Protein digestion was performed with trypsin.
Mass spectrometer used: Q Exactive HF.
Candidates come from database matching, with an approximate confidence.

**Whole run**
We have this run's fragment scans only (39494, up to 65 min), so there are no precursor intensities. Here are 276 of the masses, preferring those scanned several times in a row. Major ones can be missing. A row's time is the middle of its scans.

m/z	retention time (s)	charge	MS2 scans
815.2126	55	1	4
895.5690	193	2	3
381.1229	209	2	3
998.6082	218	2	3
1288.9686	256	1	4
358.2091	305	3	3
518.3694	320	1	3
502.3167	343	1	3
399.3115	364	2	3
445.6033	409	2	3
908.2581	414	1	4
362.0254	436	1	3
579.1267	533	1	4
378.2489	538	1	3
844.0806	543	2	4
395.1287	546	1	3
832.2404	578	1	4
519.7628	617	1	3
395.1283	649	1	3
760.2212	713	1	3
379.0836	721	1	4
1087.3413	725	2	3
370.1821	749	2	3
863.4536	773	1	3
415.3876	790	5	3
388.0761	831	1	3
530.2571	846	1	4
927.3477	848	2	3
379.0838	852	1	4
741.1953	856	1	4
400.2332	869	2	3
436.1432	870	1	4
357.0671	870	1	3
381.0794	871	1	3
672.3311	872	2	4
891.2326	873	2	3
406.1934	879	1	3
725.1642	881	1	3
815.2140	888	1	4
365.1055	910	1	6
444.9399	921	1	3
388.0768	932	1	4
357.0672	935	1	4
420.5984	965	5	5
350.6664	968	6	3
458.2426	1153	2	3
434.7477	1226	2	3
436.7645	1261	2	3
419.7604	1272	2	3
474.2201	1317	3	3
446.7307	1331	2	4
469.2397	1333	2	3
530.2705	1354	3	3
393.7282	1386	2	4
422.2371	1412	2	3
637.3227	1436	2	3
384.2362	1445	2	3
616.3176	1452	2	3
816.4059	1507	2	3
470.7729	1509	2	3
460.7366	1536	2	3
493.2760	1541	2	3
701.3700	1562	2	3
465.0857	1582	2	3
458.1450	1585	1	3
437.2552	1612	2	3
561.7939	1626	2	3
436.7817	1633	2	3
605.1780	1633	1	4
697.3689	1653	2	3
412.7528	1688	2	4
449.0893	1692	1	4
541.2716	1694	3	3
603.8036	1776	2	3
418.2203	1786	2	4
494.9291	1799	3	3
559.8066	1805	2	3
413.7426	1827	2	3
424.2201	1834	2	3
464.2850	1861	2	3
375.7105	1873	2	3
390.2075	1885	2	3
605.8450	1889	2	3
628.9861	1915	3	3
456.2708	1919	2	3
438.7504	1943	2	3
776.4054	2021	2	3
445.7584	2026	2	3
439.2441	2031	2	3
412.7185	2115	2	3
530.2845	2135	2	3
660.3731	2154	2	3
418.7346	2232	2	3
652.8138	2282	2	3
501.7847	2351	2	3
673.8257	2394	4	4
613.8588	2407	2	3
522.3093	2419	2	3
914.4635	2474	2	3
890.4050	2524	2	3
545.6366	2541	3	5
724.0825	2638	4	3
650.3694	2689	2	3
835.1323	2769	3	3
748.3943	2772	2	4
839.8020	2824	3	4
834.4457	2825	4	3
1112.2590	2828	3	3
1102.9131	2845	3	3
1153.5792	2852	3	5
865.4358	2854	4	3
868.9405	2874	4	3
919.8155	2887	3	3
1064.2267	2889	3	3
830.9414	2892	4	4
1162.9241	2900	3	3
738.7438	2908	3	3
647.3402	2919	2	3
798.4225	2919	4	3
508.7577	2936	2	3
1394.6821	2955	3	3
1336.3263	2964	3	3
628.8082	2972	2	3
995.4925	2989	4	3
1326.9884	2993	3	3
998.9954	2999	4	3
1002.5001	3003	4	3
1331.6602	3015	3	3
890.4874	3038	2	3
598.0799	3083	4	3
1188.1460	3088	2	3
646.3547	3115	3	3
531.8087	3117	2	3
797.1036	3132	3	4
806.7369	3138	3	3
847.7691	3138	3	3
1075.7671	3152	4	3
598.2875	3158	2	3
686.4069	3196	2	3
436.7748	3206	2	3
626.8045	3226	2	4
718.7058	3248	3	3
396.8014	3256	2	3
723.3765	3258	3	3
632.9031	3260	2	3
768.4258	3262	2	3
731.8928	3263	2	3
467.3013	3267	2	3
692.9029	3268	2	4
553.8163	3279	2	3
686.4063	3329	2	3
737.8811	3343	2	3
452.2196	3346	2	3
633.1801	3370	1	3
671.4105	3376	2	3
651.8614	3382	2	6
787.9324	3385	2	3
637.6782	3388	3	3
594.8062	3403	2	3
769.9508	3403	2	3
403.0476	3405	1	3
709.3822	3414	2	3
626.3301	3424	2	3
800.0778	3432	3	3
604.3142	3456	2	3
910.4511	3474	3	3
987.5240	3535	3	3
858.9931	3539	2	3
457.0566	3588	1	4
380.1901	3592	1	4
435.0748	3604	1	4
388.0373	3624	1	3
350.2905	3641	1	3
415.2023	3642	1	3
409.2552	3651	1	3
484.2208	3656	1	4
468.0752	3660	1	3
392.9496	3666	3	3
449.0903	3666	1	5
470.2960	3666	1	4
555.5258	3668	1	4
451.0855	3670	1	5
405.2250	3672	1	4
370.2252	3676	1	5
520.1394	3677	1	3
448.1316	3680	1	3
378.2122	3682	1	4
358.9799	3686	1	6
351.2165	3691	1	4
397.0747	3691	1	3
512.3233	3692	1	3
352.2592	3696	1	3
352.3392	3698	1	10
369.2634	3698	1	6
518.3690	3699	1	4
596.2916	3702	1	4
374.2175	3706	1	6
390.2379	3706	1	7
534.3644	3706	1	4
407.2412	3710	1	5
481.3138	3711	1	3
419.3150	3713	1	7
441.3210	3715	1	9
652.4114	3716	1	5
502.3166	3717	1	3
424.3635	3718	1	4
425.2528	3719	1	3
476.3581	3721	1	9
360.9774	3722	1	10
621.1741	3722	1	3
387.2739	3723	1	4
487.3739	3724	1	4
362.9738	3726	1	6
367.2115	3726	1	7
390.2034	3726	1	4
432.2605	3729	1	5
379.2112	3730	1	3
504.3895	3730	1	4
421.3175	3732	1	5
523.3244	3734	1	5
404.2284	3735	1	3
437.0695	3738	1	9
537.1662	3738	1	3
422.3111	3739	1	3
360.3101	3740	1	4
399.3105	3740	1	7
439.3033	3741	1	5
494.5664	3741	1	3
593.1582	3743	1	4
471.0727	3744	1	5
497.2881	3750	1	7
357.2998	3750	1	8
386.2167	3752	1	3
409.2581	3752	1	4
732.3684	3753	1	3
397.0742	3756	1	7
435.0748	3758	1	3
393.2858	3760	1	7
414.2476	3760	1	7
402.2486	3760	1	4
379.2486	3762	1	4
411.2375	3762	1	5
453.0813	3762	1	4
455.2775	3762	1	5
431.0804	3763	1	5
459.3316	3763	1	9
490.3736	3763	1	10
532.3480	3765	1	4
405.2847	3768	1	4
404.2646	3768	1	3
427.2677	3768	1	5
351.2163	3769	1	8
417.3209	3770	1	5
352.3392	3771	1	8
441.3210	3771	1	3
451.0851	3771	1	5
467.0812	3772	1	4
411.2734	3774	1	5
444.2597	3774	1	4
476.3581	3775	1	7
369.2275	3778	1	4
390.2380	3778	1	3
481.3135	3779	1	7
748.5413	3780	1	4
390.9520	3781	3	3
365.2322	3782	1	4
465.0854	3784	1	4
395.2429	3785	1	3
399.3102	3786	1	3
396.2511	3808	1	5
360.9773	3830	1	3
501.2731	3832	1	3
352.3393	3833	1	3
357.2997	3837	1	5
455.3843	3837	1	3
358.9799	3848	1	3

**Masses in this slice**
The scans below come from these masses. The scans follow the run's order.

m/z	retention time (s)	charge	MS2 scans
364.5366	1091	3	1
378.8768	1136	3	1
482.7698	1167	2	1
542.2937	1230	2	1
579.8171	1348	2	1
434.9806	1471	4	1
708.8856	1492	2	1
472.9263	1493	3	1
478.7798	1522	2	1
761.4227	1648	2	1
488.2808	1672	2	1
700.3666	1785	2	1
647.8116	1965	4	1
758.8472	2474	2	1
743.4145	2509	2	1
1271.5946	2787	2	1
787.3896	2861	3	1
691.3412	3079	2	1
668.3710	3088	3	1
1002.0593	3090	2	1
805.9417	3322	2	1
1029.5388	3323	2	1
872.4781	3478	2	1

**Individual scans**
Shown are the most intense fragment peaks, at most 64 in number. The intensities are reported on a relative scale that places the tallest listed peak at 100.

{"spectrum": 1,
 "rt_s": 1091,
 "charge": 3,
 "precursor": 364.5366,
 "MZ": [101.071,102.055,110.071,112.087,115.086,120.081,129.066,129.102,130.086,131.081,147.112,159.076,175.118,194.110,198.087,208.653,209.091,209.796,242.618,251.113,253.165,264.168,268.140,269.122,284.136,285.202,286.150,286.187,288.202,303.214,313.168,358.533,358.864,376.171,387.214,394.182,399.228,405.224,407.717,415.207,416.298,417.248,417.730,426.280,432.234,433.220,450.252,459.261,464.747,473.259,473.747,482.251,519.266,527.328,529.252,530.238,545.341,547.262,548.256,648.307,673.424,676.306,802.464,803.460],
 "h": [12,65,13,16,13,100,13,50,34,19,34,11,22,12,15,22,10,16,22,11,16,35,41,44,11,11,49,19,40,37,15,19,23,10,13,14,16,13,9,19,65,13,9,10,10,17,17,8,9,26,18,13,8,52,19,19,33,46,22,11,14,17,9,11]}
What it could be:
1) ERFNELRK	0.99
Identified fragments: {"y1": 147.112, "y2": 303.214, "y3": 416.298, "y3^2": 208.653, "y4": 545.341, "b2": 286.150, "b3": 433.220, "b4": 547.262, "b5": 676.306, "y1-H2O": 129.102, "y1-NH3": 130.086, "y2-H2O": 285.202, "y2-NH3": 286.187, "y4-H2O": 527.328, "y4-H2O^2": 264.168, "b2-H2O": 268.140, "b2-NH3": 269.122, "b3-H2O": 415.207, "b4-H2O": 529.252, "b4-NH3": 530.238, "a1": 102.055, "a3": 405.224, "a4": 519.266, "a5": 648.307, "precursor-H2O^3": 358.533, "precursor-NH3^3": 358.864, "R-NH3 immonium": 112.087, "F immonium": 120.081}

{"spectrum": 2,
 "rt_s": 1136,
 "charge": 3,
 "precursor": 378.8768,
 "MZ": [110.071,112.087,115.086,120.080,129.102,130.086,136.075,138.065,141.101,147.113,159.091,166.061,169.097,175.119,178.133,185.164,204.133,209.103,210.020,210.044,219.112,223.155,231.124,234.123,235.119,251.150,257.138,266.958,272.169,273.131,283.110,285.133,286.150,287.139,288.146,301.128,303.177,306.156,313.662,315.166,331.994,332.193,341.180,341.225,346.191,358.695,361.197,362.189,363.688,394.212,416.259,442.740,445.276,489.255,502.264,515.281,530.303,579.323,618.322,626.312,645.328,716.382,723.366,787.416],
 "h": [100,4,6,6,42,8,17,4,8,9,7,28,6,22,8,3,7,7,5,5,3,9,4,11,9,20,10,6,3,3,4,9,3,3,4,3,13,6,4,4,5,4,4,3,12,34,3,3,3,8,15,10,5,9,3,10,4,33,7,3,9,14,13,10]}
What it could be:
1) IHPAHYLQR	0.99
Identified fragments: {"y1": 175.119, "y2": 303.177, "y3": 416.259, "y4": 579.323, "y5": 716.382, "y5^2": 358.695, "y6": 787.416, "y6^2": 394.212, "y7^2": 442.740, "y8^3": 341.180, "b2": 251.150, "y2-NH3": 286.150, "a2": 223.155, "internal PA-CO": 141.101, "internal PA": 169.097, "internal AH": 209.103, "internal HP": 235.119, "internal HY": 301.128, "internal HPA": 306.156, "H immonium": 110.071, "R-NH3 immonium": 112.087, "Y immonium": 136.075}

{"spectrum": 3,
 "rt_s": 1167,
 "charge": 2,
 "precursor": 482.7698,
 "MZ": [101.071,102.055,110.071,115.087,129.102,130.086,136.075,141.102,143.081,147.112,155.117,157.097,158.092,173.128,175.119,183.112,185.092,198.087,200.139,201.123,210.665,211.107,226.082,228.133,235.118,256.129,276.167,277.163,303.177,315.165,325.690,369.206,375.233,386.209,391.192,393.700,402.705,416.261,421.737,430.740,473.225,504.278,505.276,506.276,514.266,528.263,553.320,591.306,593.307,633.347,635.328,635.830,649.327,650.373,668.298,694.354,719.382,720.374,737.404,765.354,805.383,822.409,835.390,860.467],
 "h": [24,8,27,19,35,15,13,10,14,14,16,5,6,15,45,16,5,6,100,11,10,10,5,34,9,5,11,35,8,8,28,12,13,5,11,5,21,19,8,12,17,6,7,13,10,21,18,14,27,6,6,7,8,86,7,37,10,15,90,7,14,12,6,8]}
What it could be:
1) NLSPHLQR	0.50
2) NISPHLQR	0.50
Identified fragments (best match): {"y1": 175.119, "y2": 303.177, "y3": 416.261, "y4": 553.320, "y4^2": 277.163, "y5": 650.373, "y5^2": 325.690, "y6": 737.404, "y6^2": 369.206, "b2": 228.133, "b3": 315.165, "y1-NH3": 158.092, "y5-NH3": 633.347, "y6-NH3": 720.374, "b2-NH3": 211.107, "a2": 200.139, "internal SP-CO": 157.097, "internal LS-CO": 173.128, "internal LS-H2O": 183.112, "internal SP": 185.092, "internal LS": 201.123, "internal PH": 235.118, "Q immonium": 101.071, "H immonium": 110.071}

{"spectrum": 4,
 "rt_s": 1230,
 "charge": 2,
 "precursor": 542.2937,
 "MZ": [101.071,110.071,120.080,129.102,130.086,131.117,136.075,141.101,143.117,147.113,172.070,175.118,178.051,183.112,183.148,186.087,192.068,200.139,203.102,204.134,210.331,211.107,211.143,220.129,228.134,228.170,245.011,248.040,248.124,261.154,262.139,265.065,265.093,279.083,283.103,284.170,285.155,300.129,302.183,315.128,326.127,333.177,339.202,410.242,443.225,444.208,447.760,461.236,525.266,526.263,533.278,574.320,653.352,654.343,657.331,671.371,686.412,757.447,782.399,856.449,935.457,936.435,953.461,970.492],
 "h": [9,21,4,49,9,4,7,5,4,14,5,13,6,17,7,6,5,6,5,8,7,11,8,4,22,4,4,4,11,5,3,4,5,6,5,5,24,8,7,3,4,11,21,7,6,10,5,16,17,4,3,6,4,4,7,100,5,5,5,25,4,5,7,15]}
What it could be:
1) INGQPLQADK	0.99
Identified fragments: {"y1": 147.113, "y2": 262.139, "y3": 333.177, "y4": 461.236, "y5": 574.320, "y6": 671.371, "y8": 856.449, "y9": 970.492, "b2": 228.134, "b3": 285.155, "y1-H2O": 129.102, "y1-NH3": 130.086, "y4-H2O": 443.225, "y4-NH3": 444.208, "y6-NH3": 654.343, "y7-NH3": 782.399, "y9-NH3": 953.461, "b2-NH3": 211.107, "a2": 200.139, "internal NG": 172.070, "internal PL-CO": 183.148, "internal GQ": 186.087, "internal PL": 211.143, "internal NGQ": 300.129, "internal QAD": 315.128, "internal QPL": 339.202, "internal PLQA": 410.242, "internal PLQAD": 525.266, "Q immonium": 101.071}

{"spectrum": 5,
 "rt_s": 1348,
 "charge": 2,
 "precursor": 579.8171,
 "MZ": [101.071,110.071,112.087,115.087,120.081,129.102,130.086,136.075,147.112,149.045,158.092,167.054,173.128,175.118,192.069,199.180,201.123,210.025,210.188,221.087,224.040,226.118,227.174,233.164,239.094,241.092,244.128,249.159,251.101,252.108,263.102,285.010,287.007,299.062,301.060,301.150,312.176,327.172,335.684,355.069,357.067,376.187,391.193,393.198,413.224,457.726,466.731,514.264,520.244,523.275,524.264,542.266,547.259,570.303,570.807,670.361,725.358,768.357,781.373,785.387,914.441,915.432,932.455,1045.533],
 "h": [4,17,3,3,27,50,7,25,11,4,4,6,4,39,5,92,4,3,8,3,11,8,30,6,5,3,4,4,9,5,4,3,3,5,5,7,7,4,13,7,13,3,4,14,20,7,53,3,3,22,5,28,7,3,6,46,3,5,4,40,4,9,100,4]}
What it could be:
1) LIFDKETHR	0.99
Identified fragments: {"y1": 175.118, "y2": 312.176, "y3": 413.224, "y4": 542.266, "y5": 670.361, "y5^2": 335.684, "y6": 785.387, "y6^2": 393.198, "y7": 932.455, "y7^2": 466.731, "y8": 1045.533, "y8^2": 523.275, "b2": 227.174, "y1-NH3": 158.092, "y5-NH3^2": 327.172, "y6-NH3": 768.357, "y7-H2O": 914.441, "y7-NH3": 915.432, "y7-H2O^2": 457.726, "y8-H2O^2": 514.264, "a2": 199.180, "precursor-H2O^2": 570.807, "internal DK": 244.128, "internal FD": 263.102, "internal IFD": 376.187, "H immonium": 110.071, "R-NH3 immonium": 112.087, "F immonium": 120.081}

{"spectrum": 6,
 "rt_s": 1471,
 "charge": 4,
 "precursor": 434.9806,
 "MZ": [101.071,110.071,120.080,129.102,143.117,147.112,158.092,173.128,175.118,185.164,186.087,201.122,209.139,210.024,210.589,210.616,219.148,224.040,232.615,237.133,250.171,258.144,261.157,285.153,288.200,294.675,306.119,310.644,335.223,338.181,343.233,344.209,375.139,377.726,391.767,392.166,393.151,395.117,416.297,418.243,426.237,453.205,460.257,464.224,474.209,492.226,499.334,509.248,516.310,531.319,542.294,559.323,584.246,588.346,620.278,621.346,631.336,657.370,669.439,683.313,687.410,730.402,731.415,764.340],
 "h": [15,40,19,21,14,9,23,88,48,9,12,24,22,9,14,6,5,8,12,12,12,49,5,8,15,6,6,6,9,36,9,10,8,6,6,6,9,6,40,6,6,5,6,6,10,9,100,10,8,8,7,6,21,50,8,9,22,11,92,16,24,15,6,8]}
What it could be:
1) QGHSVQQDGLVGDLRK	0.90
Identified fragments: {"y1": 147.112, "y3": 416.297, "y4": 531.319, "y5": 588.346, "y5^2": 294.675, "y6": 687.410, "y6^2": 344.209, "b2": 186.087, "b5": 509.248, "y1-H2O": 129.102, "y10-NH3^2": 542.294, "b3-NH3": 306.119, "b4-H2O": 392.166, "b4-NH3": 393.151, "b5-NH3": 492.226, "b6-NH3": 620.278, "b6-NH3^2": 310.644, "a1": 101.071, "a2": 158.092, "H immonium": 110.071}

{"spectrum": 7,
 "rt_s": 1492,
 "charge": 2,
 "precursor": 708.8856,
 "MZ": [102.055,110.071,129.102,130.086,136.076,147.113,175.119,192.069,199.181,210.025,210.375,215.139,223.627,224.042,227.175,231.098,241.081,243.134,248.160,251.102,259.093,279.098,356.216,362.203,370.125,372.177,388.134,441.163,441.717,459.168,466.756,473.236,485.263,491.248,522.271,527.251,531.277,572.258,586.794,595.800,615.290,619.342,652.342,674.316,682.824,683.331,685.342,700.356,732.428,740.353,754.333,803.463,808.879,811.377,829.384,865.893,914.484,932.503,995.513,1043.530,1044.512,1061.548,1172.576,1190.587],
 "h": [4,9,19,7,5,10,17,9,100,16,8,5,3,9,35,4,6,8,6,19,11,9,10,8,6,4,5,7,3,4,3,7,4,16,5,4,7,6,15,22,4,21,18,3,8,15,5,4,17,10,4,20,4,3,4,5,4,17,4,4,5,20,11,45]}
What it could be:
1) LIEEEALKENTK	0.99
Identified fragments: {"y1": 147.113, "y2": 248.160, "y3": 362.203, "y4": 491.248, "y5": 619.342, "y6": 732.428, "y7": 803.463, "y8": 932.503, "y8^2": 466.756, "y9": 1061.548, "y9^2": 531.277, "y10": 1190.587, "y10^2": 595.800, "y11^2": 652.342, "b2": 227.175, "b3": 356.216, "b4": 485.263, "b6": 685.342, "y1-H2O": 129.102, "y1-NH3": 130.086, "y4-H2O": 473.236, "y8-H2O": 914.484, "y9-H2O": 1043.530, "y9-NH3": 1044.512, "y9-H2O^2": 522.271, "y10-H2O": 1172.576, "y10-H2O^2": 586.794, "a2": 199.181, "internal IE-CO": 215.139, "internal EE-CO": 231.098, "internal EE-H2O": 241.081, "internal IE": 243.134, "internal EE": 259.093, "internal EEE-H2O": 370.125, "internal IEE": 372.177, "internal EEE": 388.134, "E immonium": 102.055}

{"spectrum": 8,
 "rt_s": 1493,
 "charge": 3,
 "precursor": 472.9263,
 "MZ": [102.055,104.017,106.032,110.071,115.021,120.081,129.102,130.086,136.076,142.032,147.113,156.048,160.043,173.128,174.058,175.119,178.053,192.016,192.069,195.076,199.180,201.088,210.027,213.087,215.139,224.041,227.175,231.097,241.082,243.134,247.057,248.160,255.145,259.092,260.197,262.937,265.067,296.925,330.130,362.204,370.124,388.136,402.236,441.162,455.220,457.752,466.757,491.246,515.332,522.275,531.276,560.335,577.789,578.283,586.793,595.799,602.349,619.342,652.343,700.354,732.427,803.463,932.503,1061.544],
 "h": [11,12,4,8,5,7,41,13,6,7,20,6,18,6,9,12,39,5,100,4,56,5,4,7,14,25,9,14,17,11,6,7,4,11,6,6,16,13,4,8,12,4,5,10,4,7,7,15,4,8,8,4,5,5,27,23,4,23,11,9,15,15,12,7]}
Same neutral mass as scan 7, in a different charge state and at about the same time. Shared peaks include that scan's y6, y7, y8, y8^2, y9, y9^2, y10^2 and y11^2.
What it could be:
1) LIEEEALKENTK	0.99
Identified fragments: {"y1": 147.113, "y2": 248.160, "y3": 362.204, "y4": 491.246, "y5": 619.342, "y6": 732.427, "y7": 803.463, "y7^2": 402.236, "y8": 932.503, "y8^2": 466.757, "y9": 1061.544, "y9^2": 531.276, "y10^2": 595.799, "y11^2": 652.343, "b2": 227.175, "y1-H2O": 129.102, "y1-NH3": 130.086, "y8-H2O^2": 457.752, "y9-H2O^2": 522.275, "y10-H2O^2": 586.793, "a2": 199.180, "internal EEA": 330.130, "internal EEE-H2O": 370.124, "internal EEE": 388.136, "E immonium": 102.055}

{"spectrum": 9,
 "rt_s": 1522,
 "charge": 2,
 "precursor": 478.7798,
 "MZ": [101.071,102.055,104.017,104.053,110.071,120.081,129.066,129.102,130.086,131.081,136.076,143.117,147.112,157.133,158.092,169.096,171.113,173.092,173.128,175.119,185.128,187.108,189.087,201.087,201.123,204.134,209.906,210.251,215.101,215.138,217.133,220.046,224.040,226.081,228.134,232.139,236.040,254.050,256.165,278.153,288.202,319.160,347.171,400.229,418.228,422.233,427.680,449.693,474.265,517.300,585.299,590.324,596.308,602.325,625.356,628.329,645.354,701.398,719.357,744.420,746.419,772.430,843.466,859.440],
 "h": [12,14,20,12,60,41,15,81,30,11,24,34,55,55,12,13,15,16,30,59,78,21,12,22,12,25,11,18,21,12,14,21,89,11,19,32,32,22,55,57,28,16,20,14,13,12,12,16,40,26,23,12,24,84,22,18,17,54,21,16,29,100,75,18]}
What it could be:
1) LAAVQGELR	0.50
2) IAAVQGELR	0.50
Identified fragments (best match): {"y1": 175.119, "y2": 288.202, "y4": 474.265, "y5": 602.325, "y6": 701.398, "y7": 772.430, "y8": 843.466, "y8^2": 422.233, "b2": 185.128, "b3": 256.165, "y1-NH3": 158.092, "y5-NH3": 585.299, "a2": 157.133, "Q immonium": 101.071, "E immonium": 102.055}

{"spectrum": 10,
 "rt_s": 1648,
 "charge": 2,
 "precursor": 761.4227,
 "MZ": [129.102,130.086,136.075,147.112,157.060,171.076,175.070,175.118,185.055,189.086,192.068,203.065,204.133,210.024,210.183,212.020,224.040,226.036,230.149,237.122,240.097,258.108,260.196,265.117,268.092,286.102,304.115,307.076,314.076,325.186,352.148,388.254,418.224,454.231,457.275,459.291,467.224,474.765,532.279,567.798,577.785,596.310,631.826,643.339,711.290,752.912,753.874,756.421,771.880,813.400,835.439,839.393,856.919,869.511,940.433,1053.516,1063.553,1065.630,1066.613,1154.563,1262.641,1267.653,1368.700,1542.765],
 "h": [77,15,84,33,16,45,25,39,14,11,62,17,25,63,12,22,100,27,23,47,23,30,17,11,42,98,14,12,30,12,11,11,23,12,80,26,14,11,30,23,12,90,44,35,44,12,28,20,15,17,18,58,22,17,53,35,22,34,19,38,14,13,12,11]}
What it could be:
1) RLIAEHDLDAGAIK	0.99
Identified fragments: {"y1": 147.112, "y2": 260.196, "y4": 388.254, "y5": 459.291, "b7": 835.439, "b7^2": 418.224, "b8^2": 474.765, "b9": 1063.553, "b9^2": 532.279, "b10^2": 567.798, "b11^2": 596.310, "b12": 1262.641, "b12^2": 631.826, "y1-H2O": 129.102, "y1-NH3": 130.086, "precursor-NH3^2": 752.912}

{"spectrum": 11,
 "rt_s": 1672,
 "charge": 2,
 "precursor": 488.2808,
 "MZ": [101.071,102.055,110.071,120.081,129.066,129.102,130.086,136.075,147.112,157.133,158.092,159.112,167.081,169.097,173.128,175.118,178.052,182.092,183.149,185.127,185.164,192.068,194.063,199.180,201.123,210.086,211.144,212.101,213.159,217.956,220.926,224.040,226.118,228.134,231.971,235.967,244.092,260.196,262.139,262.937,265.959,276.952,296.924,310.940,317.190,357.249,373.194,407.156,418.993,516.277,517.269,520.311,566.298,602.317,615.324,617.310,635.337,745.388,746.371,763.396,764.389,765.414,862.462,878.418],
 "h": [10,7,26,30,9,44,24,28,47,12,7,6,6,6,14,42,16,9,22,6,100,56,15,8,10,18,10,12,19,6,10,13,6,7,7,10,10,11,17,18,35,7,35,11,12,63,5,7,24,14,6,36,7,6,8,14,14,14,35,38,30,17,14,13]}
What it could be:
1) LVQDYPIK	0.99
Identified fragments: {"y1": 147.112, "y2": 260.196, "y3": 357.249, "y4": 520.311, "y5": 635.337, "y6": 763.396, "y7": 862.462, "b2": 213.159, "y1-H2O": 129.102, "y1-NH3": 130.086, "y6-H2O": 745.388, "y6-NH3": 746.371, "y6-H2O^2": 373.194, "a2": 185.164, "internal QDY": 407.156, "Q immonium": 101.071, "Y immonium": 136.075}

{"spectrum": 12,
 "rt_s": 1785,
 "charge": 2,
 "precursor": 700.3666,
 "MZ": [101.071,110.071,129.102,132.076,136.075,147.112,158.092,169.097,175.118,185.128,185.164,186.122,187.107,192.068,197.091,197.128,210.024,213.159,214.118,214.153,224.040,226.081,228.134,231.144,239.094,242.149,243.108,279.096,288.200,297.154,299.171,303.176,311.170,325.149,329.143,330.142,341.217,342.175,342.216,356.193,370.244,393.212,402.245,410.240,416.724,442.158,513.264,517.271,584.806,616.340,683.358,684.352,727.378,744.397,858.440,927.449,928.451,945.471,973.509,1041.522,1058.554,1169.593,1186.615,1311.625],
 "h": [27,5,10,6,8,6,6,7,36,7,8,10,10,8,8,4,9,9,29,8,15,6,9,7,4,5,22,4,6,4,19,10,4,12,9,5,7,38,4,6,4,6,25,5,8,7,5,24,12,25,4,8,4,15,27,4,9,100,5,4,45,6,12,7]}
What it could be:
1) VNQLSNQVDNLR	0.99
Identified fragments: {"y1": 175.118, "y2": 288.200, "y3": 402.245, "y4": 517.271, "y5": 616.340, "y6": 744.397, "y7": 858.440, "y8": 945.471, "y9": 1058.554, "y10": 1186.615, "b2": 214.118, "b3": 342.175, "y1-NH3": 158.092, "y8-NH3": 928.451, "y9-NH3": 1041.522, "y10-NH3": 1169.593, "y10-H2O^2": 584.806, "b2-NH3": 197.091, "b3-NH3": 325.149, "a2": 186.122, "internal QL-CO": 214.153, "internal QV": 228.134, "internal QL": 242.149, "internal NQ": 243.108, "internal VDN": 329.143, "internal SNQ": 330.142, "internal NQL": 356.193, "Q immonium": 101.071}

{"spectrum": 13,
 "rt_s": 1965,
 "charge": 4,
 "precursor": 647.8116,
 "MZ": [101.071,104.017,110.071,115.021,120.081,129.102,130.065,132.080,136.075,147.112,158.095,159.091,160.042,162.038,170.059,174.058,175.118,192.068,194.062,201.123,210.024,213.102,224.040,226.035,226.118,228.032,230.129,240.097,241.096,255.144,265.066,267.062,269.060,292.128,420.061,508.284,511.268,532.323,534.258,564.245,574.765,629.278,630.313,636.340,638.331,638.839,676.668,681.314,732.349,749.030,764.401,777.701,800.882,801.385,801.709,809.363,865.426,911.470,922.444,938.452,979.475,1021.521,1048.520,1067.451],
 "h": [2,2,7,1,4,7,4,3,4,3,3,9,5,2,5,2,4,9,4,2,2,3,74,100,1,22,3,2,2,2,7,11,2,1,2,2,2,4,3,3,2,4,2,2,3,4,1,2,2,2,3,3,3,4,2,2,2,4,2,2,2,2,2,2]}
What it could be:
1) WASSEALDKHNETAHFQQFVSR	0.99
Identified fragments: {"y1": 175.118, "y4": 508.284, "y5": 636.340, "y6": 764.401, "y7": 911.470, "y8": 1048.520, "y12^2": 732.349, "y13^2": 800.882, "y13^3": 534.258, "y15^2": 922.444, "y17^3": 676.668, "y20^3": 777.701, "y21^3": 801.385, "y1-NH3": 158.095, "a2": 230.129, "Q immonium": 101.071, "H immonium": 110.071, "F immonium": 120.081, "W immonium": 159.091}

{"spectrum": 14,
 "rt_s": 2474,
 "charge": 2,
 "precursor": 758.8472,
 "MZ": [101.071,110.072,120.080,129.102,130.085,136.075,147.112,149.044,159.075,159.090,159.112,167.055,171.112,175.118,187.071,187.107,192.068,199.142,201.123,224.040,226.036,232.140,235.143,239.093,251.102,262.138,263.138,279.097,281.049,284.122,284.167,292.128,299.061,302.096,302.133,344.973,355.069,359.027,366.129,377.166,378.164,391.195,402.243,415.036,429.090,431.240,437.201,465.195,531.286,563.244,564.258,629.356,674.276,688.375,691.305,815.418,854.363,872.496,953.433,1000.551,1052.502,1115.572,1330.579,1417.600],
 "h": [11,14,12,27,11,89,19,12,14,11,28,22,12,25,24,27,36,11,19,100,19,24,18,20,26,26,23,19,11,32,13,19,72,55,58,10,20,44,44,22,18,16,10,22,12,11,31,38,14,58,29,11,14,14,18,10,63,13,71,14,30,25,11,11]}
What it could be:
1) VSDYVVYQWDDK	0.90
Identified fragments: {"y1": 147.112, "y2": 262.138, "y3": 377.166, "y4": 563.244, "y5": 691.305, "y6": 854.363, "y7": 953.433, "y8": 1052.502, "y10": 1330.579, "b2": 187.107, "b3": 302.133, "b4": 465.195, "b5": 564.258, "y1-H2O": 129.102, "y1-NH3": 130.085, "y5-NH3": 674.276, "b3-H2O": 284.122, "a2": 159.112, "a4": 437.201, "internal VV": 199.142, "internal YV-CO": 235.143, "internal DY-CO": 251.102, "internal YV": 263.138, "internal DY": 279.097, "internal YQ": 292.128, "internal SDY": 366.129, "internal DYV": 378.164, "internal VYQ": 391.195, "Q immonium": 101.071, "Y immonium": 136.075, "W immonium": 159.090}
Likely co-fragmented peptide: DADVDGALAASVFHK/2 at m/z 758.37, with b2 187.071, b3 302.096, y3 431.240, y6 688.375, y8 872.496, y10 1000.551, y11 1115.572

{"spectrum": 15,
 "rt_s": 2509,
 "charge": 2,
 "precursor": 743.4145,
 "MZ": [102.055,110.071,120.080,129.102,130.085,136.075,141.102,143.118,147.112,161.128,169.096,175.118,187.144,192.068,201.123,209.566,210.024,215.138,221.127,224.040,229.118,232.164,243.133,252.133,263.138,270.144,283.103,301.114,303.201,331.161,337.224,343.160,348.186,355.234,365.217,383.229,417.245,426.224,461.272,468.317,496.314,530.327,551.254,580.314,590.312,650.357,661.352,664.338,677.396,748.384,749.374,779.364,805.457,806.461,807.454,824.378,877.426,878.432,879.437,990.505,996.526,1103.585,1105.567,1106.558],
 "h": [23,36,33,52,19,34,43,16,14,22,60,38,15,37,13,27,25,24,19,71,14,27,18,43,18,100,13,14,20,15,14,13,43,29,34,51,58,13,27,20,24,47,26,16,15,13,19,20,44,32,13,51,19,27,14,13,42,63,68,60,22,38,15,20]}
What it could be:
1) PATLLLESAEINSK	0.99
Identified fragments: {"y1": 147.112, "y3": 348.186, "y4": 461.272, "y5": 590.312, "y6": 661.352, "y7": 748.384, "y8": 877.426, "y9": 990.505, "y10": 1103.585, "b2": 169.096, "b3": 270.144, "b4": 383.229, "b5": 496.314, "y1-H2O": 129.102, "y1-NH3": 130.085, "y3-NH3": 331.161, "y12-H2O^2": 650.357, "b3-H2O": 252.133, "b4-H2O": 365.217, "b8-H2O": 807.454, "a2": 141.102, "a4": 355.234, "a5": 468.317, "E immonium": 102.055}

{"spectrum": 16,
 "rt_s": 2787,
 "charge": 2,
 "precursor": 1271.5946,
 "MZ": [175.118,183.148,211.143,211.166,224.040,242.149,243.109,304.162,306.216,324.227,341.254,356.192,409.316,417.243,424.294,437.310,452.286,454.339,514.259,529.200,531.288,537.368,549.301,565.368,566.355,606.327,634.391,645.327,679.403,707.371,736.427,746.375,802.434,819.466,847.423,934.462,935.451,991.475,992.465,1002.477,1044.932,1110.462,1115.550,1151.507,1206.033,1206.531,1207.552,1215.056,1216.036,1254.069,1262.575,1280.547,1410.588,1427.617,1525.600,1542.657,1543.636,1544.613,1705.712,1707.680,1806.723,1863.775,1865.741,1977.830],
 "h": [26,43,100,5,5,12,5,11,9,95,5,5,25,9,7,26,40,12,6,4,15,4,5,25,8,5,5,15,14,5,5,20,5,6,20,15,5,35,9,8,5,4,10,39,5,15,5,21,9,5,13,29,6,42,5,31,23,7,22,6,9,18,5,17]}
What it could be:
1) IPLLQNGTYDFEC[+71.0371]GSTTNNVER	0.90
Identified fragments: {"y1": 175.118, "y2": 304.162, "y10": 1151.507, "y11": 1280.547, "y12": 1427.617, "y13": 1542.657, "y14": 1705.712, "y16": 1863.775, "y17": 1977.830, "y21^2": 1215.056, "b2": 211.143, "b3": 324.227, "b4": 437.310, "b5": 565.368, "b6": 679.403, "b7": 736.427, "y12-NH3": 1410.588, "y13-NH3": 1525.600, "y18-NH3^2": 1044.932, "y21-H2O^2": 1206.033, "y21-NH3^2": 1206.531, "b3-H2O": 306.216, "b8-H2O": 819.466, "a2": 183.148, "a4": 409.316, "precursor-H2O^2": 1262.575, "internal LQ": 242.149, "internal QN": 243.109, "internal LQN": 356.192, "internal PLLQ": 452.286}

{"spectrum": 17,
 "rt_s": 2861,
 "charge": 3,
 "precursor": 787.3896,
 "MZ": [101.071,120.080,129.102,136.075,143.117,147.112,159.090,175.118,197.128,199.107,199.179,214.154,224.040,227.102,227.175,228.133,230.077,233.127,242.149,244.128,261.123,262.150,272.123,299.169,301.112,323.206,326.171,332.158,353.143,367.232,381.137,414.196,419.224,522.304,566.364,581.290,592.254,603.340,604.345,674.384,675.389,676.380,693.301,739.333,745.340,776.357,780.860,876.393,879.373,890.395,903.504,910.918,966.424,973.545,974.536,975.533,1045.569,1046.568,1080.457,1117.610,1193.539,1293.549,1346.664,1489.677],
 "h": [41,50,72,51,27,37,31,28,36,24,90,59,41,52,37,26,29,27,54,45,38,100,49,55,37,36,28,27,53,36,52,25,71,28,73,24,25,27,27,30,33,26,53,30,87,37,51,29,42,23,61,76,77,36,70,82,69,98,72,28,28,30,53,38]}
What it could be:
1) QLGLQPYAPVSQAMHNFTDSR	0.98
Identified fragments: {"y1": 175.118, "y2": 262.150, "y6": 739.333, "y7": 876.393, "y11": 1293.549, "y13": 1489.677, "y13^2": 745.340, "y14^2": 780.860, "y16^2": 910.918, "b2": 242.149, "b3": 299.169, "b5-H2O": 522.304, "a1": 101.071, "a2": 214.154, "internal PYA": 332.158, "F immonium": 120.080, "Y immonium": 136.075}

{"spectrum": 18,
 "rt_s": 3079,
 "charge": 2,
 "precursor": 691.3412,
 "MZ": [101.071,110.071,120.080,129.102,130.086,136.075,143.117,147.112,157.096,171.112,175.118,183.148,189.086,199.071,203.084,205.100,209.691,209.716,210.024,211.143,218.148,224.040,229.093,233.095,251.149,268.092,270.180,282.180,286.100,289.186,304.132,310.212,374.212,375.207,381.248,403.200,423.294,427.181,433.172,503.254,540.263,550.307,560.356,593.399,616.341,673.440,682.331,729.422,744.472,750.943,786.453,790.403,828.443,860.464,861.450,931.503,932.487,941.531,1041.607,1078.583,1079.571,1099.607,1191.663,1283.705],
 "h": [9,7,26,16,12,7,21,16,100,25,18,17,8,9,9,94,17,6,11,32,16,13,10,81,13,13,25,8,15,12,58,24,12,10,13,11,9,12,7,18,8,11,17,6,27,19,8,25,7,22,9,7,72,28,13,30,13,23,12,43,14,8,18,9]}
What it could be:
1) DTSFAMLLEAQR	0.99
Identified fragments: {"y1": 175.118, "y3": 374.212, "y4": 503.254, "y5": 616.341, "y6": 729.422, "y7": 860.464, "y8": 931.503, "y9": 1078.583, "b2-H2O": 199.071, "b3-H2O": 286.100, "b4-H2O": 433.172, "a2": 189.086, "precursor-H2O^2": 682.331, "Q immonium": 101.071, "F immonium": 120.080}
Likely co-fragmented peptide: TMAVVAPLVLHLPAEEIAAK/3 at m/z 691.73, with y1 147.112, y2 218.148, b2 233.095, y3 289.186, b3 304.132, b4 403.200, y8 828.443, y9 941.531, y11 1191.663

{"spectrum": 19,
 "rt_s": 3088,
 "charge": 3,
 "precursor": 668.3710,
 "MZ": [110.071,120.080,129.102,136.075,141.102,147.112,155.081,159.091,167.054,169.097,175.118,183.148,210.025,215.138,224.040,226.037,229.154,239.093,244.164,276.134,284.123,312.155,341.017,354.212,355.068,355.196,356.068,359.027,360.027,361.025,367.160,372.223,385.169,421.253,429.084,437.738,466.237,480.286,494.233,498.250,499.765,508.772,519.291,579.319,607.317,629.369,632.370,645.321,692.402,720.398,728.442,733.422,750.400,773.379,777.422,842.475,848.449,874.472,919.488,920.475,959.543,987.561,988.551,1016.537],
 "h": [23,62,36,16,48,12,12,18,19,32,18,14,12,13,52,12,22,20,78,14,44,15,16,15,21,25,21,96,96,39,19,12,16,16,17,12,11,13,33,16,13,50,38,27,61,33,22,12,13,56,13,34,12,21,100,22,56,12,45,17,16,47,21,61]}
What it could be:
1) ADGIHLIGPLPADTLFQPK	0.99
Identified fragments: {"y1": 147.112, "y2": 244.164, "y3": 372.223, "y4": 519.291, "y5": 632.370, "y6": 733.422, "y7": 848.449, "y8": 919.488, "y9": 1016.537, "y9^2": 508.772, "b5": 494.233, "b6": 607.317, "b7": 720.398, "b8": 777.422, "b9": 874.472, "b9^2": 437.738, "b10": 987.561, "y1-H2O": 129.102, "y3-H2O": 354.212, "y3-NH3": 355.196, "y9-H2O^2": 499.765, "b18-NH3^2": 920.475, "a5": 466.237, "a6": 579.319, "a7": 692.402, "internal PA-CO": 141.102, "internal GP": 155.081, "internal PA": 169.097, "internal TL": 215.138, "internal FQ": 276.134, "internal PAD": 284.123, "internal PADT": 385.169, "internal GIHL": 421.253, "internal PADTL": 498.250, "internal PADTLF": 645.321, "H immonium": 110.071, "F immonium": 120.080}

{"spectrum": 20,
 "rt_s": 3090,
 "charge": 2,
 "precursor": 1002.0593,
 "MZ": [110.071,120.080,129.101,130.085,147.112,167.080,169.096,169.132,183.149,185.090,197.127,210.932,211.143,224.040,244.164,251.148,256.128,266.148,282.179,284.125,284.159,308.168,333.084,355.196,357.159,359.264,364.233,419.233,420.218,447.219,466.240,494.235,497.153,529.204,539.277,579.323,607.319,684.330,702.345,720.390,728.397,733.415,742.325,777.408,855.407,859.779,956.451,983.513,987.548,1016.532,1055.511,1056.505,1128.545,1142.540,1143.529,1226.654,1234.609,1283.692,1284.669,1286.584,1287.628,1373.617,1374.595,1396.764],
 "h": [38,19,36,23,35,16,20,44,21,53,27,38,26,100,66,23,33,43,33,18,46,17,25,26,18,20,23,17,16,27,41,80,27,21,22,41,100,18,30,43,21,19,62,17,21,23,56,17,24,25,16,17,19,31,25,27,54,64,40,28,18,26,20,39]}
The same neutral mass as scan 19, in a different charge state and at about the same time. Shared peaks include scan 19's b6, b7, b8, b10, y1, y2, y6 and y9.
What it could be:
1) ADGIHLIGPLPADTLFQPK	0.90
Identified fragments: {"y1": 147.112, "y2": 244.164, "y6": 733.415, "y9": 1016.532, "y11": 1226.654, "y12": 1283.692, "y13": 1396.764, "b5": 494.235, "b6": 607.319, "b7": 720.390, "b8": 777.408, "b10": 987.548, "y1-H2O": 129.101, "y1-NH3": 130.085, "y3-NH3": 355.196, "a5": 466.240, "a6": 579.323, "internal LPA": 282.179, "internal GIH": 308.168, "internal IHL": 364.233, "H immonium": 110.071, "F immonium": 120.080}

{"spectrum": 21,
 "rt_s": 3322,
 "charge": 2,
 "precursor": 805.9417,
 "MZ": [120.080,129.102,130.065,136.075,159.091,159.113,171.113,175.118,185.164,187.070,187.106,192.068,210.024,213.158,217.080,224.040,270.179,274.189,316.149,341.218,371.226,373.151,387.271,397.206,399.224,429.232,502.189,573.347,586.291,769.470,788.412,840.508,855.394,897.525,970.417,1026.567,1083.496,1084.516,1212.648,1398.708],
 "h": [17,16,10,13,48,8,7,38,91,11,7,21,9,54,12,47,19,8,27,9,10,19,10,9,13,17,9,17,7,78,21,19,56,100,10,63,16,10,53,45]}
What it could be:
1) VIGEWEGAPVWLVR	0.99
Identified fragments: {"y1": 175.118, "y2": 274.189, "y3": 387.271, "y4": 573.347, "y6": 769.470, "y7": 840.508, "y8": 897.525, "y9": 1026.567, "y10": 1212.648, "y12": 1398.708, "b2": 213.158, "b3": 270.179, "b4": 399.224, "a2": 185.164, "a4": 371.226, "internal IG": 171.113, "internal GE": 187.070, "internal GEW": 373.151, "internal GEWE": 502.189, "W immonium": 159.091}

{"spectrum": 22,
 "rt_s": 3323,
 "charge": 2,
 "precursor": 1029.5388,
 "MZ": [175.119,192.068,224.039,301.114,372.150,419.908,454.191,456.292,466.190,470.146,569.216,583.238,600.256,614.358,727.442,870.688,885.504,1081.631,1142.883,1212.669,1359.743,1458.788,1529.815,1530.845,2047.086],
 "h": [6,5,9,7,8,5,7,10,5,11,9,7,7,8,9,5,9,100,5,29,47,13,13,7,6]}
What it could be:
1) LDNGEAVFMPVSALSAPLAR	0.90
Identified fragments: {"y1": 175.119, "y4": 456.292, "y6": 614.358, "y7": 727.442, "y9": 885.504, "y11": 1081.631, "y12": 1212.669, "y13": 1359.743, "y14": 1458.788, "y15": 1529.815, "b6": 600.256, "b6-NH3": 583.238, "internal NGE": 301.114, "internal NGEA": 372.150}

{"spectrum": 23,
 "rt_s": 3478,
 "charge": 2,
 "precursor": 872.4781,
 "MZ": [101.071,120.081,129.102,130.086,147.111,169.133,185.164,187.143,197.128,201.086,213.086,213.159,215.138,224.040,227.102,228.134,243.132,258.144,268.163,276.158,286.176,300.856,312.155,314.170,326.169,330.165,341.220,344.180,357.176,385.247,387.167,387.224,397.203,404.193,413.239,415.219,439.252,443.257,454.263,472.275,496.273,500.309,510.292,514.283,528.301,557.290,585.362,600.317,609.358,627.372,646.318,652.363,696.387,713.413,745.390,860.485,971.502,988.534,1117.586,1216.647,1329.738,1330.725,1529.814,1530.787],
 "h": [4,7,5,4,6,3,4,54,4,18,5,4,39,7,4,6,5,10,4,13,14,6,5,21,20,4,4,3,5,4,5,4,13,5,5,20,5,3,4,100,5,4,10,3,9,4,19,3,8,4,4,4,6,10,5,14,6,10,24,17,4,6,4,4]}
What it could be:
1) TIAELVEQFQLPVEK	0.99
Identified fragments: {"y1": 147.111, "y2": 276.158, "y4": 472.275, "y5": 585.362, "y6": 713.413, "y7": 860.485, "y8": 988.534, "y9": 1117.586, "y10": 1216.647, "y11": 1329.738, "y13": 1529.814, "b2": 215.138, "b3": 286.176, "b4": 415.219, "b5": 528.301, "b6": 627.372, "y1-H2O": 129.102, "y1-NH3": 130.086, "y2-H2O": 258.144, "y4-H2O": 454.263, "y6-NH3": 696.387, "y10-NH3^2": 600.317, "b2-H2O": 197.128, "b3-H2O": 268.163, "b4-H2O": 397.203, "b5-H2O": 510.292, "b6-H2O": 609.358, "a2": 187.143, "a4": 387.224, "a5": 500.309, "internal LV-CO": 185.164, "internal AE": 201.086, "internal LV": 213.159, "internal EL": 243.132, "internal IAE": 314.170, "internal PVE": 326.169, "internal VEQ": 357.176, "internal QFQ": 404.193, "internal AELV": 413.239, "internal LPVE": 439.252, "Q immonium": 101.071, "F immonium": 120.081}

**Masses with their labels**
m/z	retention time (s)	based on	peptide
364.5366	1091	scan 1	ERFNELRK
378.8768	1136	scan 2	IHPAHYLQR
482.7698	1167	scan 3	NLSPHLQR (I or L uncertain)
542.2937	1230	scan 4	INGQPLQADK
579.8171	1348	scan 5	LIFDKETHR
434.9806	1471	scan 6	QGHSVQQDGLVGDLRK
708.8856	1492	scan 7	LIEEEALKENTK
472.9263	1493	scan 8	LIEEEALKENTK
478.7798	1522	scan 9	LAAVQGELR (I or L uncertain)
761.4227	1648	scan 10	RLIAEHDLDAGAIK
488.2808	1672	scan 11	LVQDYPIK
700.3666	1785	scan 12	VNQLSNQVDNLR
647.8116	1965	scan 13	WASSEALDKHNETAHFQQFVSR
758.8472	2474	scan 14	VSDYVVYQWDDK
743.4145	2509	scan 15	PATLLLESAEINSK
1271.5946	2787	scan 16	IPLLQNGTYDFEC[+71.0371]GSTTNNVER
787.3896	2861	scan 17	QLGLQPYAPVSQAMHNFTDSR
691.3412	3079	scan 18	DTSFAMLLEAQR
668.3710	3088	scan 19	ADGIHLIGPLPADTLFQPK
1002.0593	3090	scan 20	ADGIHLIGPLPADTLFQPK
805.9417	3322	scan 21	VIGEWEGAPVWLVR
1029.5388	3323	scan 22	LDNGEAVFMPVSALSAPLAR
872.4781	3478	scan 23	TIAELVEQFQLPVEK